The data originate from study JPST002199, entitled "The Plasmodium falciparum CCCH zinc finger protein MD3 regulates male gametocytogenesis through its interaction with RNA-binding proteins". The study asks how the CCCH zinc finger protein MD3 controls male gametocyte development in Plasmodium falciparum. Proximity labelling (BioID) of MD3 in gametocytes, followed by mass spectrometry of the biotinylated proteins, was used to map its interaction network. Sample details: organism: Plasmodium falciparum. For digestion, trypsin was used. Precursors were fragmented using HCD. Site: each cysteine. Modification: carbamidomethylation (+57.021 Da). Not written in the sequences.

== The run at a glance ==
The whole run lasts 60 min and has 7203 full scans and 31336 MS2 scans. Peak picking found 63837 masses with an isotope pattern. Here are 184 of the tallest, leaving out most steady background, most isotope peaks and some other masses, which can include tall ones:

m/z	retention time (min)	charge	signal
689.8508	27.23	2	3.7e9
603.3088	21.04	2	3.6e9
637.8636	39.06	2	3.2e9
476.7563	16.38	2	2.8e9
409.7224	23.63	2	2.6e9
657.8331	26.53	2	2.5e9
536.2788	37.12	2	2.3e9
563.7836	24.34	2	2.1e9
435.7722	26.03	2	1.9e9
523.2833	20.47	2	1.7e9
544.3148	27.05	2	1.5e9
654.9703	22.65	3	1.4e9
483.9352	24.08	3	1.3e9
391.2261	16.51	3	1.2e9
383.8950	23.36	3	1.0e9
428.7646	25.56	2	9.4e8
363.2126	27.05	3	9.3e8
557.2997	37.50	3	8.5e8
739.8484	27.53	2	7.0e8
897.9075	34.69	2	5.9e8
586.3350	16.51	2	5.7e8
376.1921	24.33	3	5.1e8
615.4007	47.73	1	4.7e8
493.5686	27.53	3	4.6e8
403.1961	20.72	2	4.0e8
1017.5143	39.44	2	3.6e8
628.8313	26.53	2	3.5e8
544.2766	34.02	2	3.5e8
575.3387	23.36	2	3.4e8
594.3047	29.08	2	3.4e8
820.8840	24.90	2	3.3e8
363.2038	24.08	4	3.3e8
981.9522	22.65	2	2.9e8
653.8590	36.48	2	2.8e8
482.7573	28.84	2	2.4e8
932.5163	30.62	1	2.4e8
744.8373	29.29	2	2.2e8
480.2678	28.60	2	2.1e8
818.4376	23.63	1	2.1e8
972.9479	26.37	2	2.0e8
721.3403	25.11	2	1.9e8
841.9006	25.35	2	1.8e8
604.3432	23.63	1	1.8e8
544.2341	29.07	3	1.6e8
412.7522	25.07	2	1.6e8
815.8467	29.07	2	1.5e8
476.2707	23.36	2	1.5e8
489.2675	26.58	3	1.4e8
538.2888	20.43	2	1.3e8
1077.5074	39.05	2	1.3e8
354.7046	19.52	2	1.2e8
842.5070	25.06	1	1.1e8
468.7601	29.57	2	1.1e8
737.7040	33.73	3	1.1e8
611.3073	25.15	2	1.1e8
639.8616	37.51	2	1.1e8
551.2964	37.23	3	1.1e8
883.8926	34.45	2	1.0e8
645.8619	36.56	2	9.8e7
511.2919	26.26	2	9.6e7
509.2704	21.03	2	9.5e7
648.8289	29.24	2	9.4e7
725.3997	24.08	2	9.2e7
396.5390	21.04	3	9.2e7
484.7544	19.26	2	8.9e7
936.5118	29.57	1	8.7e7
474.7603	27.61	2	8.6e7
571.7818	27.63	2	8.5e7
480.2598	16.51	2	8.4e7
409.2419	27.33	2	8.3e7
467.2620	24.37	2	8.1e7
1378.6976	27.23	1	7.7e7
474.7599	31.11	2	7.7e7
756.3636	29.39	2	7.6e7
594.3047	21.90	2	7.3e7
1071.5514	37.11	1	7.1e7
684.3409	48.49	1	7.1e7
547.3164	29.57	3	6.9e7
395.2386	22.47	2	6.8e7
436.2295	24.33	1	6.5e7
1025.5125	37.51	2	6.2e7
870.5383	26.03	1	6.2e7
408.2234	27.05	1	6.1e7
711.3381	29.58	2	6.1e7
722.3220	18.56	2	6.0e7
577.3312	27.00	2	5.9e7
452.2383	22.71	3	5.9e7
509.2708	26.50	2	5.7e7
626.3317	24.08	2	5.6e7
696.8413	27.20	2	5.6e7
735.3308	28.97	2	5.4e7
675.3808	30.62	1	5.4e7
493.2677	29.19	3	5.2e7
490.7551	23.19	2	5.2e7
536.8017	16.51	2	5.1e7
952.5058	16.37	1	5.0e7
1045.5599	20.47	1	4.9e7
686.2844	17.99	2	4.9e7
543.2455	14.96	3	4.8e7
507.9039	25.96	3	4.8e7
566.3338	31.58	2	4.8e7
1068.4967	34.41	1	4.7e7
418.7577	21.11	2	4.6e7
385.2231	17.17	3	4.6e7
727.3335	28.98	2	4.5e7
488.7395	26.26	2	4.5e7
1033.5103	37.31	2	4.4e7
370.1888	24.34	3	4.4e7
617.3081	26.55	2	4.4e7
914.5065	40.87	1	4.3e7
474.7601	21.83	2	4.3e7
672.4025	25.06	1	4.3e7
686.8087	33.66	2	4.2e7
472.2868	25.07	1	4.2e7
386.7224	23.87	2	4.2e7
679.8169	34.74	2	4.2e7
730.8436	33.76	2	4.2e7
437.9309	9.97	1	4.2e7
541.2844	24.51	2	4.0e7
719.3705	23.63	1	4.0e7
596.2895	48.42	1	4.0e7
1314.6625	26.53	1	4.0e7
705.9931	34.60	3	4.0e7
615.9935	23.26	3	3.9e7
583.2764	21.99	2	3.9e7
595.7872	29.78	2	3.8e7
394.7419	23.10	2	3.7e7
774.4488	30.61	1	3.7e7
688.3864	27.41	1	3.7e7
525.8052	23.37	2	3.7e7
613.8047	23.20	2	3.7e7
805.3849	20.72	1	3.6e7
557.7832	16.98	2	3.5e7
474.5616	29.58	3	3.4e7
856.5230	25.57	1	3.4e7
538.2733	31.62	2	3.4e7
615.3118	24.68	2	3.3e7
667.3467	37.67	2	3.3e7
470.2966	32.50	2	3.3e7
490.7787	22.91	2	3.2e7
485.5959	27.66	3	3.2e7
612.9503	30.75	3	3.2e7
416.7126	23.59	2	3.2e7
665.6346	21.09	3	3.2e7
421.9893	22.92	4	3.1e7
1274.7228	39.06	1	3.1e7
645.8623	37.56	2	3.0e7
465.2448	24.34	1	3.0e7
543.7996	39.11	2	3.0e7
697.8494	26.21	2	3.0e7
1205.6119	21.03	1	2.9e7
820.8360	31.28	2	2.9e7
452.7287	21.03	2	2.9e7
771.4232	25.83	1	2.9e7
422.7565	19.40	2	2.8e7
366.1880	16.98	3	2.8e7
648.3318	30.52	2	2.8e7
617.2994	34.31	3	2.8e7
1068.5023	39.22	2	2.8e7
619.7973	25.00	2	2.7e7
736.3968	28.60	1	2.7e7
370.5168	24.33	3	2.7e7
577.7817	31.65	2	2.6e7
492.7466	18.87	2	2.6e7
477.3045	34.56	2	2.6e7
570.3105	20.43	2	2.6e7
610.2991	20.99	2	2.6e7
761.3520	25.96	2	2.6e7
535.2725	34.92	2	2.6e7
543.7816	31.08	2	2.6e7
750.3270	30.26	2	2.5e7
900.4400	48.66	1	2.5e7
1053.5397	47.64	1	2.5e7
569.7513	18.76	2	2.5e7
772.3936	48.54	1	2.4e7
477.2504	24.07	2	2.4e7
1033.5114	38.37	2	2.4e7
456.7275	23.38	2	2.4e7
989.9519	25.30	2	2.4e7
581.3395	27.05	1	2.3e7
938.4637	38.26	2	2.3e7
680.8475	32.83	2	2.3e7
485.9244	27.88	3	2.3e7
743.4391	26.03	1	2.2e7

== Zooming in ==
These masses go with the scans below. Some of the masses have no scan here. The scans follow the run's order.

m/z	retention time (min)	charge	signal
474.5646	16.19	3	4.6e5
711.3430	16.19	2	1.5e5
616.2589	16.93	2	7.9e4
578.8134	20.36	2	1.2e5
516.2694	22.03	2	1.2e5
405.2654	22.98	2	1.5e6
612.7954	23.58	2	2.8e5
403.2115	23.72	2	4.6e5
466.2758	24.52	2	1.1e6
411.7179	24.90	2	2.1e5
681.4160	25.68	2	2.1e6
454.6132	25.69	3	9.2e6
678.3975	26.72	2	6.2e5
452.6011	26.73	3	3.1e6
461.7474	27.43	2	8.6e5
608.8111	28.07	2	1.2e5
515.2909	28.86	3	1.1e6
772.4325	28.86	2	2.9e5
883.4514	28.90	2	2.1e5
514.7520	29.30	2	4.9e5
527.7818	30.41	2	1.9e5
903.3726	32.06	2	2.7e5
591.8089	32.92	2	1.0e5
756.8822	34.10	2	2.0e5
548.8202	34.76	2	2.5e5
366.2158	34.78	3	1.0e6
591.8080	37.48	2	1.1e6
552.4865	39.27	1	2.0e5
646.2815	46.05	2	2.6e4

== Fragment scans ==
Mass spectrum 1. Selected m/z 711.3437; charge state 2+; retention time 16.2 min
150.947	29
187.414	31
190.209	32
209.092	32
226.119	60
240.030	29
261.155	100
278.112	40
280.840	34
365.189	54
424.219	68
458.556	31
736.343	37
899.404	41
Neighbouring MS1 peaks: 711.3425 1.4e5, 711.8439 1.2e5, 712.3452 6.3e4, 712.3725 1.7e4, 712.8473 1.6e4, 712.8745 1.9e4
Marked peaks: 261.155 (y2 +NK) | 424.219 (y3 +Y) | 365.189 (b3 +INH) | 736.343 (b6 +NQE) | 899.404 (b7 +Y) | 278.112 (internal-YN)
Potential peptides:
* INHNQEYVYNK	99%

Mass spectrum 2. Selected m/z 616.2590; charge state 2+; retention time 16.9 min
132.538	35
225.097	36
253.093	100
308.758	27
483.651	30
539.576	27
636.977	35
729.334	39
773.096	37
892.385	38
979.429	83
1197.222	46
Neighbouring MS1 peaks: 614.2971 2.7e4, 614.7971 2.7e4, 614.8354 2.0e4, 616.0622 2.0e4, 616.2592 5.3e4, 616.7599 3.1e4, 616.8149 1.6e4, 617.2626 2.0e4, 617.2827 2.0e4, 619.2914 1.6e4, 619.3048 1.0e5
Marked peaks: 729.334 (y5) | 892.385 (y6 +Y) | 979.429 (y7 +S) | 253.093 (b2 +DH) | 225.097 (a2)
Potential peptides:
* DHSYYNYNR	90%

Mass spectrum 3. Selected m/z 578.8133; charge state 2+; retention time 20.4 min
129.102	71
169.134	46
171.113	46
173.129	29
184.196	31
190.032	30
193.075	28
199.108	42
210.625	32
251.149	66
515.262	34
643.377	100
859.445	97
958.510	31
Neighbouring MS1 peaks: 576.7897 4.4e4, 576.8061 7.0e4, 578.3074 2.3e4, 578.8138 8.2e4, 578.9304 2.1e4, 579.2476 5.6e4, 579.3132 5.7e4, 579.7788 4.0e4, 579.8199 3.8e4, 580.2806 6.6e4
Marked peaks: 643.377 (y7) | 859.445 (y9 +TD) | 958.510 (y10 +V) | 199.108 (b2 +TP) | 129.102 (y1-18) | 171.113 (a2)
Potential peptides:
* TPVTDPATGAVK	90%

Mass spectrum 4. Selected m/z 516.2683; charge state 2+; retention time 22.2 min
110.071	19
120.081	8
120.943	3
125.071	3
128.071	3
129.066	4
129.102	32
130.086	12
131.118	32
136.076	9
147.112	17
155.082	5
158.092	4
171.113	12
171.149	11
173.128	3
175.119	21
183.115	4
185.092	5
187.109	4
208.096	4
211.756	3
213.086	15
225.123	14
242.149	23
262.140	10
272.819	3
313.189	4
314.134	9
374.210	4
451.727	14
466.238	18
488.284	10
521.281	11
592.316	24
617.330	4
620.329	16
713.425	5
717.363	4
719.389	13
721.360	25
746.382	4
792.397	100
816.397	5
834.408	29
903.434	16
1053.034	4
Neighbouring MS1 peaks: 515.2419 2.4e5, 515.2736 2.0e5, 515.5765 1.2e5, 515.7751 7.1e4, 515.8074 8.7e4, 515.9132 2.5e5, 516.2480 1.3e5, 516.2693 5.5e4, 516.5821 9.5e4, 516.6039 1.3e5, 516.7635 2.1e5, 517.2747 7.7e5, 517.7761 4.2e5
Marked peaks: none made
Potential peptides: no confident match

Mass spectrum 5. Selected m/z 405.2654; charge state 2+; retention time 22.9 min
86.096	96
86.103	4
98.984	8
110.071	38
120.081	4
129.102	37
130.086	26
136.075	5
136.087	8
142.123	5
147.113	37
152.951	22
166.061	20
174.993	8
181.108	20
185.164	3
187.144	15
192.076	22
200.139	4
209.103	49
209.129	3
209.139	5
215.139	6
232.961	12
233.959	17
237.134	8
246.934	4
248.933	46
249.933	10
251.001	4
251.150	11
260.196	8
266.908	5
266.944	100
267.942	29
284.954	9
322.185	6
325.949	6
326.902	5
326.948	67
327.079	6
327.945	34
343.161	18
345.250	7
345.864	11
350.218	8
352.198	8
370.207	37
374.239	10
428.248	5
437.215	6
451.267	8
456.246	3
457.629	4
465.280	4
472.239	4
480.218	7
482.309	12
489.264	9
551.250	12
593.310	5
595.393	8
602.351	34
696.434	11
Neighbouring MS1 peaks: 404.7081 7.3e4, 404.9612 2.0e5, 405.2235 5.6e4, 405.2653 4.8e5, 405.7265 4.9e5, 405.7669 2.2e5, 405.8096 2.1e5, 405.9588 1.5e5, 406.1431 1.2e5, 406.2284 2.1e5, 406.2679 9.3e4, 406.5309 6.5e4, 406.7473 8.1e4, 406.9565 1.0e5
Marked peaks: 147.113 (y1 +K) | 345.250 (y3 +VV) | 482.309 (y4 +H) | 595.393 (y5 +I) | 696.434 (y6 +T) | 215.139 (b2 +LT) | 465.280 (b4 +IH) | 129.102 (y1-18) | 130.086 (y1-17) | 187.144 (a2) | 350.218 (internal-IHV) | 352.198 (internal-TIH) | 451.267 (internal-TIHV) | 86.096 (immonium L/I) | 110.071 (immonium H)
Potential peptides:
* LTIHVVK	98%

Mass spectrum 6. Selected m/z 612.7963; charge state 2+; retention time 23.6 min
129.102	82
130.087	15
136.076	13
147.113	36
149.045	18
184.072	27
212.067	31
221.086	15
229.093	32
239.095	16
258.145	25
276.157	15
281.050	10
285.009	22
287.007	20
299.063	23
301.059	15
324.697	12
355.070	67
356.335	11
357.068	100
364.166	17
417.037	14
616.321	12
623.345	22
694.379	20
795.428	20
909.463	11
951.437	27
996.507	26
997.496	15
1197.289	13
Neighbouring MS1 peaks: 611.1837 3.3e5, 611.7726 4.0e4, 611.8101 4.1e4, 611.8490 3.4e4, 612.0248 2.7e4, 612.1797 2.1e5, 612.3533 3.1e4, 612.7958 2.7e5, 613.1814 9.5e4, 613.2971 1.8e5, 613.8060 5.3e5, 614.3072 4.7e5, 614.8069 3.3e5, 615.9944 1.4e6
Marked peaks: 147.113 (y1 +K) | 276.157 (y2 +E) | 623.345 (y5 +SFL) | 694.379 (y6 +A) | 795.428 (y7 +T) | 909.463 (y8 +N) | 996.507 (y9 +S) | 229.093 (b2 +NN) | 129.102 (y1-18) | 130.087 (y1-17) | 258.145 (y2-18) | 212.067 (b2-17)
Potential peptides:
* NNSNTASFLEK	99%

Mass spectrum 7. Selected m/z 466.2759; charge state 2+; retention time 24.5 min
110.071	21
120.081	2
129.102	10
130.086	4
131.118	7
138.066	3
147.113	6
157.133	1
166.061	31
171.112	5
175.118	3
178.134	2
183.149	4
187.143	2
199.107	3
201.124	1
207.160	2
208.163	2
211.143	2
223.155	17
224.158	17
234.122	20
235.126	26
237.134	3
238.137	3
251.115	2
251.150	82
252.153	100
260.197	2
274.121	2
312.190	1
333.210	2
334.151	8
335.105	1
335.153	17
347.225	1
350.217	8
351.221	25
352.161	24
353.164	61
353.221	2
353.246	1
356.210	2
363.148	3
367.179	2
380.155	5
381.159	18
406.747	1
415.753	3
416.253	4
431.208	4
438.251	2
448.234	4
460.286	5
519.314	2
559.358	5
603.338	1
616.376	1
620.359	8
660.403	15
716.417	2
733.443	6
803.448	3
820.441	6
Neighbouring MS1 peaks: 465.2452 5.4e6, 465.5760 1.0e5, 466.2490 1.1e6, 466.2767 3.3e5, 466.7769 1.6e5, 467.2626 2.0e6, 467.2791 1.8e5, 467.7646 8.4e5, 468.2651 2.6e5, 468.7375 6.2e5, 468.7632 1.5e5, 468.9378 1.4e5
Marked peaks: 147.113 (y1 +K) | 260.197 (y2 +I) | 603.338 (y5 +DDI) | 716.417 (y6 +I) | 803.448 (y7 +S) | 129.102 (y1-18) | 130.086 (y1-17) | 199.107 (b2-17) | 312.190 (b3-17)
Potential peptides:
* KSIDDIIK	90%
* TPLTATLSK	5%
More than one peptide fits the precursor and some of the fragments.

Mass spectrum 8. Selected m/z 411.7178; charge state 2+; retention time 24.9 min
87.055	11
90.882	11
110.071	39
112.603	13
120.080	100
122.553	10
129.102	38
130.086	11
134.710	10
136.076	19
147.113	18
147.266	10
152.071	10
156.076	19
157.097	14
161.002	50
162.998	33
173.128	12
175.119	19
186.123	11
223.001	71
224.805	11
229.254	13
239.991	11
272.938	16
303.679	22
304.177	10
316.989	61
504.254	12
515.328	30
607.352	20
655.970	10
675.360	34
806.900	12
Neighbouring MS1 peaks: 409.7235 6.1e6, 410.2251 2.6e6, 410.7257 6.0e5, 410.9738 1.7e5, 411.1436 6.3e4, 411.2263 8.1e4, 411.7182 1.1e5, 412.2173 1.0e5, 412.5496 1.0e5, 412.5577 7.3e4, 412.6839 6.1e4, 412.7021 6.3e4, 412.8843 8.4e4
Marked peaks: none made
Potential peptides: no confident match

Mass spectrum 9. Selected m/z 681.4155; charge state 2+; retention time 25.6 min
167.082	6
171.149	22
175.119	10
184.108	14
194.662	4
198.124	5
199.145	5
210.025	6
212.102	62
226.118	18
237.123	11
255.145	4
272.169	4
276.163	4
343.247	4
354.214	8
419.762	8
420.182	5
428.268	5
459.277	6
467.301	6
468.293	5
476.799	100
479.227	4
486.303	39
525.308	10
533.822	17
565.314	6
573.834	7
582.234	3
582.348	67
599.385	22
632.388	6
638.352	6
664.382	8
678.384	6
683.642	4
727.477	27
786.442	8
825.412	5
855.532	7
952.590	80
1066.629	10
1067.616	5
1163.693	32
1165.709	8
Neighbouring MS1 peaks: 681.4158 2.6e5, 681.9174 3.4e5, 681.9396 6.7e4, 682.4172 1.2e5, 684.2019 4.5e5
Marked peaks: 175.119 (y1 +R) | 276.163 (y2 +T) | 486.303 (y4 +PI) | 599.385 (y5 +L) | 727.477 (y6 +K) | 855.532 (y7 +Q) | 428.268 (y7^2) | 952.590 (y8 +P) | 476.799 (y8^2) | 1066.629 (y9 +N) | 533.822 (y9^2) | 1163.693 (y10 +P) | 582.348 (y10^2) | 199.145 (b2 +VV) | 468.293 (y4-18) | 419.762 (y7-17^2) | 525.308 (y9-17^2) | 573.834 (y10-17^2) | 171.149 (a2) | 184.108 (internal-PN-28) | 198.124 (internal-PQ-28) | 212.102 (internal-PN) | 226.118 (internal-PQ) | 354.214 (internal-PQK)
Potential peptides:
* VVPNPQKLPITR	99%

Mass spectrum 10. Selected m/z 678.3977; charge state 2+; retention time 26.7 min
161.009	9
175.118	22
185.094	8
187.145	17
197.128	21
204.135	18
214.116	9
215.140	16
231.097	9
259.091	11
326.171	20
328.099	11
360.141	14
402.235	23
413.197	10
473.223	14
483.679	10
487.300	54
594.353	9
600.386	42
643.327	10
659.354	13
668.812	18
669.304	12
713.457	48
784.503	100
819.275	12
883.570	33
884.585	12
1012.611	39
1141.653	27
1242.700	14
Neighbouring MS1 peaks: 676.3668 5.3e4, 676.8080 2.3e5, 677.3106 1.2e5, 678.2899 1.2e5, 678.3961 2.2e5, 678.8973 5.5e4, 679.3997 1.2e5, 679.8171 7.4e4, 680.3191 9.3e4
Marked peaks: 175.118 (y1 +R) | 487.300 (y4 +PSK) | 600.386 (y5 +I) | 713.457 (y6 +I) | 784.503 (y7 +A) | 883.570 (y8 +V) | 1012.611 (y9 +E) | 1141.653 (y10 +E) | 1242.700 (y11 +T) | 215.140 (b2 +IT) | 473.223 (b4 +EE) | 643.327 (b6 +VA) | 197.128 (b2-18) | 326.171 (b3-18) | 187.145 (a2) | 231.097 (internal-TE) | 259.091 (internal-EE) | 360.141 (internal-TEE)
Potential peptides:
* ITEEVAIIPSKR	99%

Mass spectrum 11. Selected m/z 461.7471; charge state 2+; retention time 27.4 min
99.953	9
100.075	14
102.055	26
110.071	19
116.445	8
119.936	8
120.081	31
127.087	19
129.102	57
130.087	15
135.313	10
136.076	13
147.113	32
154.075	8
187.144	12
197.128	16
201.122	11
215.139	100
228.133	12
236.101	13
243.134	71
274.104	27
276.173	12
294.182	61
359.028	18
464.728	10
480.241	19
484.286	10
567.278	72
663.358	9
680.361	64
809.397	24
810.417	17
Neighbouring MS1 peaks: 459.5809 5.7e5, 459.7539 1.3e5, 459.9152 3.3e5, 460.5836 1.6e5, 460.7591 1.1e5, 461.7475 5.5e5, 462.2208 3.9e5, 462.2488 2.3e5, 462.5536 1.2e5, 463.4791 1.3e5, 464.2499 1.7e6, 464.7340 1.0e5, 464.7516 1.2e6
Marked peaks: 147.113 (y1 +K) | 294.182 (y2 +F) | 480.241 (y4 +GE) | 567.278 (y5 +S) | 680.361 (y6 +I) | 809.397 (y7 +E) | 243.134 (b2 +LE) | 129.102 (y1-18) | 130.087 (y1-17) | 276.173 (y2-18) | 215.139 (a2) | 201.122 (internal-IS) | 274.104 (internal-SGE) | 102.055 (immonium E) | 120.081 (immonium F)
Potential peptides:
* LEISGEFK	99%

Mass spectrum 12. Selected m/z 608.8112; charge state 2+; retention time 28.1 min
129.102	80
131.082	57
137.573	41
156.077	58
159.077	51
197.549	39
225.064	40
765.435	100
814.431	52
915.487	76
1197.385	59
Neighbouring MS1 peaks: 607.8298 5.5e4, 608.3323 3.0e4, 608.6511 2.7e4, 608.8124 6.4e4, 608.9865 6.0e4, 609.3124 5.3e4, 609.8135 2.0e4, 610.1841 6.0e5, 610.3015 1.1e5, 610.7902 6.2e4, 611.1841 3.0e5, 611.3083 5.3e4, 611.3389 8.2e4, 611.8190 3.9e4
Marked peaks: none made
Potential peptides: none found

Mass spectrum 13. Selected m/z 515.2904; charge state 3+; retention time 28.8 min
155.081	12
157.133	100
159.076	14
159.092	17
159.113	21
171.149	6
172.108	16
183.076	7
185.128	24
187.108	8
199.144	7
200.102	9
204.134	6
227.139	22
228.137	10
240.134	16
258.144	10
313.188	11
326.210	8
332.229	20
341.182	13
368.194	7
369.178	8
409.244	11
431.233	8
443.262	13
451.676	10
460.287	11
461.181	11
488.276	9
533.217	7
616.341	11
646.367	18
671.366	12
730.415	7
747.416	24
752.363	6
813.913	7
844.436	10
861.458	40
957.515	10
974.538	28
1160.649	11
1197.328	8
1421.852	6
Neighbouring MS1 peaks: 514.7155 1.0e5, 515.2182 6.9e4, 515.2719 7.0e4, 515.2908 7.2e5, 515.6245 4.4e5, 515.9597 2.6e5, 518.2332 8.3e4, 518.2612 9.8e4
Marked peaks: 332.229 (y3 +GKK) | 460.287 (y4 +Q) | 646.367 (y5 +W) | 747.416 (y6 +T) | 861.458 (y7 +N) | 431.233 (y7^2) | 974.538 (y8 +L) | 1160.649 (y10 +SV) | 616.341 (y11^2 +A) | 185.128 (b2 +AL) | 313.188 (b3 +Q) | 443.262 (y4-17) | 844.436 (y7-17) | 957.515 (y8-17) | 671.366 (y12-18^2) | 157.133 (a2) | 159.076 (internal-AS) | 159.113 (internal-SV-28) | 172.108 (internal-QA-28) | 187.108 (internal-SV) | 200.102 (internal-QA) | 240.134 (internal-ASV-18) | 258.144 (internal-ASV) | 159.092 (immonium W)
Potential peptides:
* ALQASVLNTWQGKK	99%

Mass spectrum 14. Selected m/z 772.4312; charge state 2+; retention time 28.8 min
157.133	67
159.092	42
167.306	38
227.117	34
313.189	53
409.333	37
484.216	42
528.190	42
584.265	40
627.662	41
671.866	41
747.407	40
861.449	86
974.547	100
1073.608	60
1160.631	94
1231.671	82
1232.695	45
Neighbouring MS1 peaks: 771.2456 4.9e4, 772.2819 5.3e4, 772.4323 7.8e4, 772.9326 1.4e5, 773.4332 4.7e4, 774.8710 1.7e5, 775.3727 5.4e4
The same neutral mass as scan 13, at another charge and at about the same time. Shared peaks include scan 13's b3, y6, y7, y8 and y10.
Marked peaks: 747.407 (y6) | 861.449 (y7 +N) | 974.547 (y8 +L) | 1073.608 (y9 +V) | 1160.631 (y10 +S) | 1231.671 (y11 +A) | 313.189 (b3 +ALQ) | 671.866 (y12-17^2) | 157.133 (a2) | 159.092 (immonium W)
Potential peptides:
* ALQASVLNTWQGKK	90%

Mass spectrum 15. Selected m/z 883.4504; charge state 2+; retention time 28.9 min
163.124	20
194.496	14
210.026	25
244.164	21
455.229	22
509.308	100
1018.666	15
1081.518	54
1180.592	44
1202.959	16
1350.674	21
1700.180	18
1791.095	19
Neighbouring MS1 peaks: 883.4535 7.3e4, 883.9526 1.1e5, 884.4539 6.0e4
Marked peaks: 244.164 (y2 +PK) | 509.308 (y5 +PPA) | 1081.518 (y11) | 1180.592 (y12 +V) | 1350.674 (y14 +GI) | 455.229 (b6-18)
Potential peptides:
* SASVAGIVGADEEAPPAPK	90%

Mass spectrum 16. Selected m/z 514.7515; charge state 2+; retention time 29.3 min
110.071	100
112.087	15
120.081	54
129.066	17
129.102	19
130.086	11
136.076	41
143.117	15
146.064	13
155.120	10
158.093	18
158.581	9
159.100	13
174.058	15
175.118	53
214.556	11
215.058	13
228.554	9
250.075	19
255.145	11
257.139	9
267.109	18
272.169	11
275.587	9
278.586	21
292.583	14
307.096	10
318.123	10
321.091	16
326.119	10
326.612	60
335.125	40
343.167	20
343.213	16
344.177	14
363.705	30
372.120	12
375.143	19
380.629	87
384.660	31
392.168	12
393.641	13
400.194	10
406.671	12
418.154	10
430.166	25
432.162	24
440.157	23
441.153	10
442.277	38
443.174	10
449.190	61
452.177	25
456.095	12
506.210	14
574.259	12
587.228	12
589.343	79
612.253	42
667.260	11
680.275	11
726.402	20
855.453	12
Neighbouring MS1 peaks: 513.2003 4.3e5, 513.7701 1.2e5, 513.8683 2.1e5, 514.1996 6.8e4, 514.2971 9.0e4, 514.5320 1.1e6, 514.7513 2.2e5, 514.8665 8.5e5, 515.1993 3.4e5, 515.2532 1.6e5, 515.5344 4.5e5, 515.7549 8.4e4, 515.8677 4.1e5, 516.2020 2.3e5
Marked peaks: 175.118 (y1 +R) | 272.169 (y2 +P) | 343.213 (y3 +A) | 442.277 (y4 +V) | 589.343 (y5 +F) | 726.402 (y6 +H) | 363.705 (y6^2) | 855.453 (y7 +E) | 174.058 (b1 +(+42.01)-M) | 440.157 (b3 +EH) | 587.228 (b4 +F) | 158.093 (y1-17) | 255.145 (y2-17) | 146.064 (a1) | 110.071 (immonium H) | 112.087 (immonium R-17) | 120.081 (immonium F)
Potential peptides:
* (+42.01)-MEHFVAPR	99%

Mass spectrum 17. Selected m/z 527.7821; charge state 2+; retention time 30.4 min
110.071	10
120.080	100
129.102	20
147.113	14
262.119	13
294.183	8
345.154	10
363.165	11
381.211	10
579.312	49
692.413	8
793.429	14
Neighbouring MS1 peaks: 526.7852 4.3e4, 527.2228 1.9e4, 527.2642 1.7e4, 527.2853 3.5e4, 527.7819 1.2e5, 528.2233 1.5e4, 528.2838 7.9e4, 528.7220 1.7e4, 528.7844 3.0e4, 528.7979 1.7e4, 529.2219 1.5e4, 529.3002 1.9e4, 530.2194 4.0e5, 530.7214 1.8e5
Marked peaks: 147.113 (y1 +K) | 294.183 (y2 +F) | 381.211 (y3 +S) | 579.312 (y5 +PT) | 262.119 (b2 +FN) | 363.165 (b3 +T) | 129.102 (y1-18) | 345.154 (b3-18) | 120.080 (immonium F)
Potential peptides:
* FNTLPTSFK	99%

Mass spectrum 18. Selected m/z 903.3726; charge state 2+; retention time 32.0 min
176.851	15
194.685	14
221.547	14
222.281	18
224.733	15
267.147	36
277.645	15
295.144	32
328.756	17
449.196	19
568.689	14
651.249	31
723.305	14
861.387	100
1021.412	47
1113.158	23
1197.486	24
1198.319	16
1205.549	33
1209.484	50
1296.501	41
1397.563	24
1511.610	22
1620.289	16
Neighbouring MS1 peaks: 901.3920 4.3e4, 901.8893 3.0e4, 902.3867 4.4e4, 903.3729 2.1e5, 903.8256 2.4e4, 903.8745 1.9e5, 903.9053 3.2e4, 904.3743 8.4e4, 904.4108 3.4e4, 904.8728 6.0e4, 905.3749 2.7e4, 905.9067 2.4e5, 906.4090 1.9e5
Marked peaks: 449.196 (y3 +NCR) | 651.249 (y5 +SD) | 861.387 (y7 +PL) | 1021.412 (y8 +C) | 1209.484 (y10 +GM) | 1296.501 (y11 +S) | 1397.563 (y12 +T) | 1511.610 (y13 +N) | 295.144 (b2 +FF) | 267.147 (a2)
Potential peptides:
* FFNTSGMCPLSDNCR	99%

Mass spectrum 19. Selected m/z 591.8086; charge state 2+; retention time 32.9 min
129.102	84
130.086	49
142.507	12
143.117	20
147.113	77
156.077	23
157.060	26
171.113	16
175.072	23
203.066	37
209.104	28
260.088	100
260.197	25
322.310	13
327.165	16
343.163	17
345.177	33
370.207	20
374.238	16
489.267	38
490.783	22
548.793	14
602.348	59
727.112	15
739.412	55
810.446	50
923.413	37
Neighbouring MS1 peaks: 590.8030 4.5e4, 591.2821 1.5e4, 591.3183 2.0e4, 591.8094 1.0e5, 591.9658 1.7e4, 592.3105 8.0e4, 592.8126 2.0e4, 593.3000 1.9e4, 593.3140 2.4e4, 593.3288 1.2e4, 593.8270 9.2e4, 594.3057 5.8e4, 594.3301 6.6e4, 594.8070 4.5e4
Marked peaks: 147.113 (y1 +K) | 260.197 (y2 +I) | 374.238 (y3 +N) | 489.267 (y4 +D) | 602.348 (y5 +I) | 739.412 (y6 +H) | 370.207 (y6^2) | 923.413 (b8) | 129.102 (y1-18) | 130.086 (y1-17) | 343.163 (internal-IDN)
Potential peptides:
* (+42.01)-SGKEHIDNIK	80%
* SGK(+42.01)EHIDNIK	20%
The site of the modification is ambiguous.

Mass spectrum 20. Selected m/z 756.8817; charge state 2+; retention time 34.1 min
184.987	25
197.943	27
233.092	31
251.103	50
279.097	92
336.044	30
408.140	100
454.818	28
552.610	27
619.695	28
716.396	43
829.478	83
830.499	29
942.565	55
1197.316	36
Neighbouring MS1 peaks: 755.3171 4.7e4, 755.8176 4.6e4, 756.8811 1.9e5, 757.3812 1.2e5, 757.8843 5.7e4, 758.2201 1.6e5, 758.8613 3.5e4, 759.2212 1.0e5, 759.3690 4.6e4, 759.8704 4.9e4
Marked peaks: 716.396 (y6) | 829.478 (y7 +I) | 942.565 (y8 +I) | 279.097 (b2 +YD) | 408.140 (b3 +E) | 251.103 (a2)
Potential peptides:
* YDEYIINQDVLK	90%

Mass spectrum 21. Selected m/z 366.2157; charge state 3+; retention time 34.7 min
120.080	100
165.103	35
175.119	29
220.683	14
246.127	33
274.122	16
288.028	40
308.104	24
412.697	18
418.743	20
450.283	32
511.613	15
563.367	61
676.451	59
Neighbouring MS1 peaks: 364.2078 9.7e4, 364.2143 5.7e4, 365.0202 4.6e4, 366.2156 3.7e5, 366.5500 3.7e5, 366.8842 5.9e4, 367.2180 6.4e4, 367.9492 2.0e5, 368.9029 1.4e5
Marked peaks: 175.119 (y1 +R) | 450.283 (y3 +FK) | 563.367 (y4 +I) | 676.451 (y5 +I) | 418.743 (y6^2 +C) | 246.127 (internal-CI-28) | 274.122 (internal-CI) | 308.104 (internal-FC) | 120.080 (immonium F)
Potential peptides:
* IFCIIFKR	99%

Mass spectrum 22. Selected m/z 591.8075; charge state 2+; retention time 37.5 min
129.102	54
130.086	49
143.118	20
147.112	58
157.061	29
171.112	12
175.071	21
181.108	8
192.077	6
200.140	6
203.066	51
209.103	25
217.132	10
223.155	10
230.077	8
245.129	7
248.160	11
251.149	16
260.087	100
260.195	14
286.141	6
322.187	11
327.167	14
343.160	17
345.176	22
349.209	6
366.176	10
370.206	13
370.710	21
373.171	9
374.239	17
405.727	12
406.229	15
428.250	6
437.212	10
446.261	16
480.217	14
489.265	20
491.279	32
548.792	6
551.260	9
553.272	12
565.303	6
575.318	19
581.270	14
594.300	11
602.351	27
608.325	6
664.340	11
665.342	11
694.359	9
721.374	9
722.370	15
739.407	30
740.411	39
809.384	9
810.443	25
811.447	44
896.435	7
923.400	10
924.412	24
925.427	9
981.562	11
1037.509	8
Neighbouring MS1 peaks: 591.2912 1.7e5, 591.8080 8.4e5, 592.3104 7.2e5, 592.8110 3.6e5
Marked peaks: 147.112 (y1 +K) | 260.195 (y2 +I) | 374.239 (y3 +N) | 489.265 (y4 +D) | 602.351 (y5 +I) | 739.407 (y6 +H) | 370.206 (y6^2) | 581.270 (b5) | 694.359 (b6 +I) | 809.384 (b7 +D) | 129.102 (y1-18) | 130.086 (y1-17) | 722.370 (y6-17) | 553.272 (a5) | 343.160 (internal-IDN) | 366.176 (internal-HID) | 480.217 (internal-HIDN)
Potential peptides:
* (+42.01)-SGKEHIDNIK	75%
* SGK(+42.01)EHIDNIK	10%
* other	15%
The site of the modification is ambiguous.

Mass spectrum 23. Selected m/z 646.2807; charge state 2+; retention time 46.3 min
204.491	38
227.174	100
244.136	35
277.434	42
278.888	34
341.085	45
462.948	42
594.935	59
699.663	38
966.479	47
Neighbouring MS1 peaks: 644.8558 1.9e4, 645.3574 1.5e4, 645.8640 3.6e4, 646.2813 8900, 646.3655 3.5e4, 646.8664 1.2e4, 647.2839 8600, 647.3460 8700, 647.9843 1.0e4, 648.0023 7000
Marked peaks: none made
Potential peptides: none found

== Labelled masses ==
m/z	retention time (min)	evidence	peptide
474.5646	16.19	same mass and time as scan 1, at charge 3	INHNQEYVYNK
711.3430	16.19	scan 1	INHNQEYVYNK
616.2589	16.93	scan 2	DHSYYNYNR
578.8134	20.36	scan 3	TPVTDPATGAVK
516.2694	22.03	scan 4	unassigned
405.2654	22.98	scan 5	LTIHVVK
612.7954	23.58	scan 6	NNSNTASFLEK
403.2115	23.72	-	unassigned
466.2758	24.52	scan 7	KSIDDIIK
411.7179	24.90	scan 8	unassigned
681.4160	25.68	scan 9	VVPNPQKLPITR
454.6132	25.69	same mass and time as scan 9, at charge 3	VVPNPQKLPITR
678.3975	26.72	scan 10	ITEEVAIIPSKR
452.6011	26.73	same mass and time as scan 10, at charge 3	ITEEVAIIPSKR
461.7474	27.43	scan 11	LEISGEFK
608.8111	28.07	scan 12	unassigned
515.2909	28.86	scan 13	ALQASVLNTWQGKK
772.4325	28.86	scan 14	ALQASVLNTWQGKK
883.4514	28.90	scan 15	SASVAGIVGADEEAPPAPK
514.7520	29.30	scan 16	(+42.01)-MEHFVAPR
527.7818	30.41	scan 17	FNTLPTSFK
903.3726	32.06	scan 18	FFNTSGMCPLSDNCR
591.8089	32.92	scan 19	(+42.01)-SGKEHIDNIK (site uncertain)
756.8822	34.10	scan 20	YDEYIINQDVLK
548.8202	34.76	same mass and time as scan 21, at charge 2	IFCIIFKR
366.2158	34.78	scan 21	IFCIIFKR
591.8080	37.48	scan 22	(+42.01)-SGKEHIDNIK (site uncertain)
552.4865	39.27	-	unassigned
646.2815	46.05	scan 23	unassigned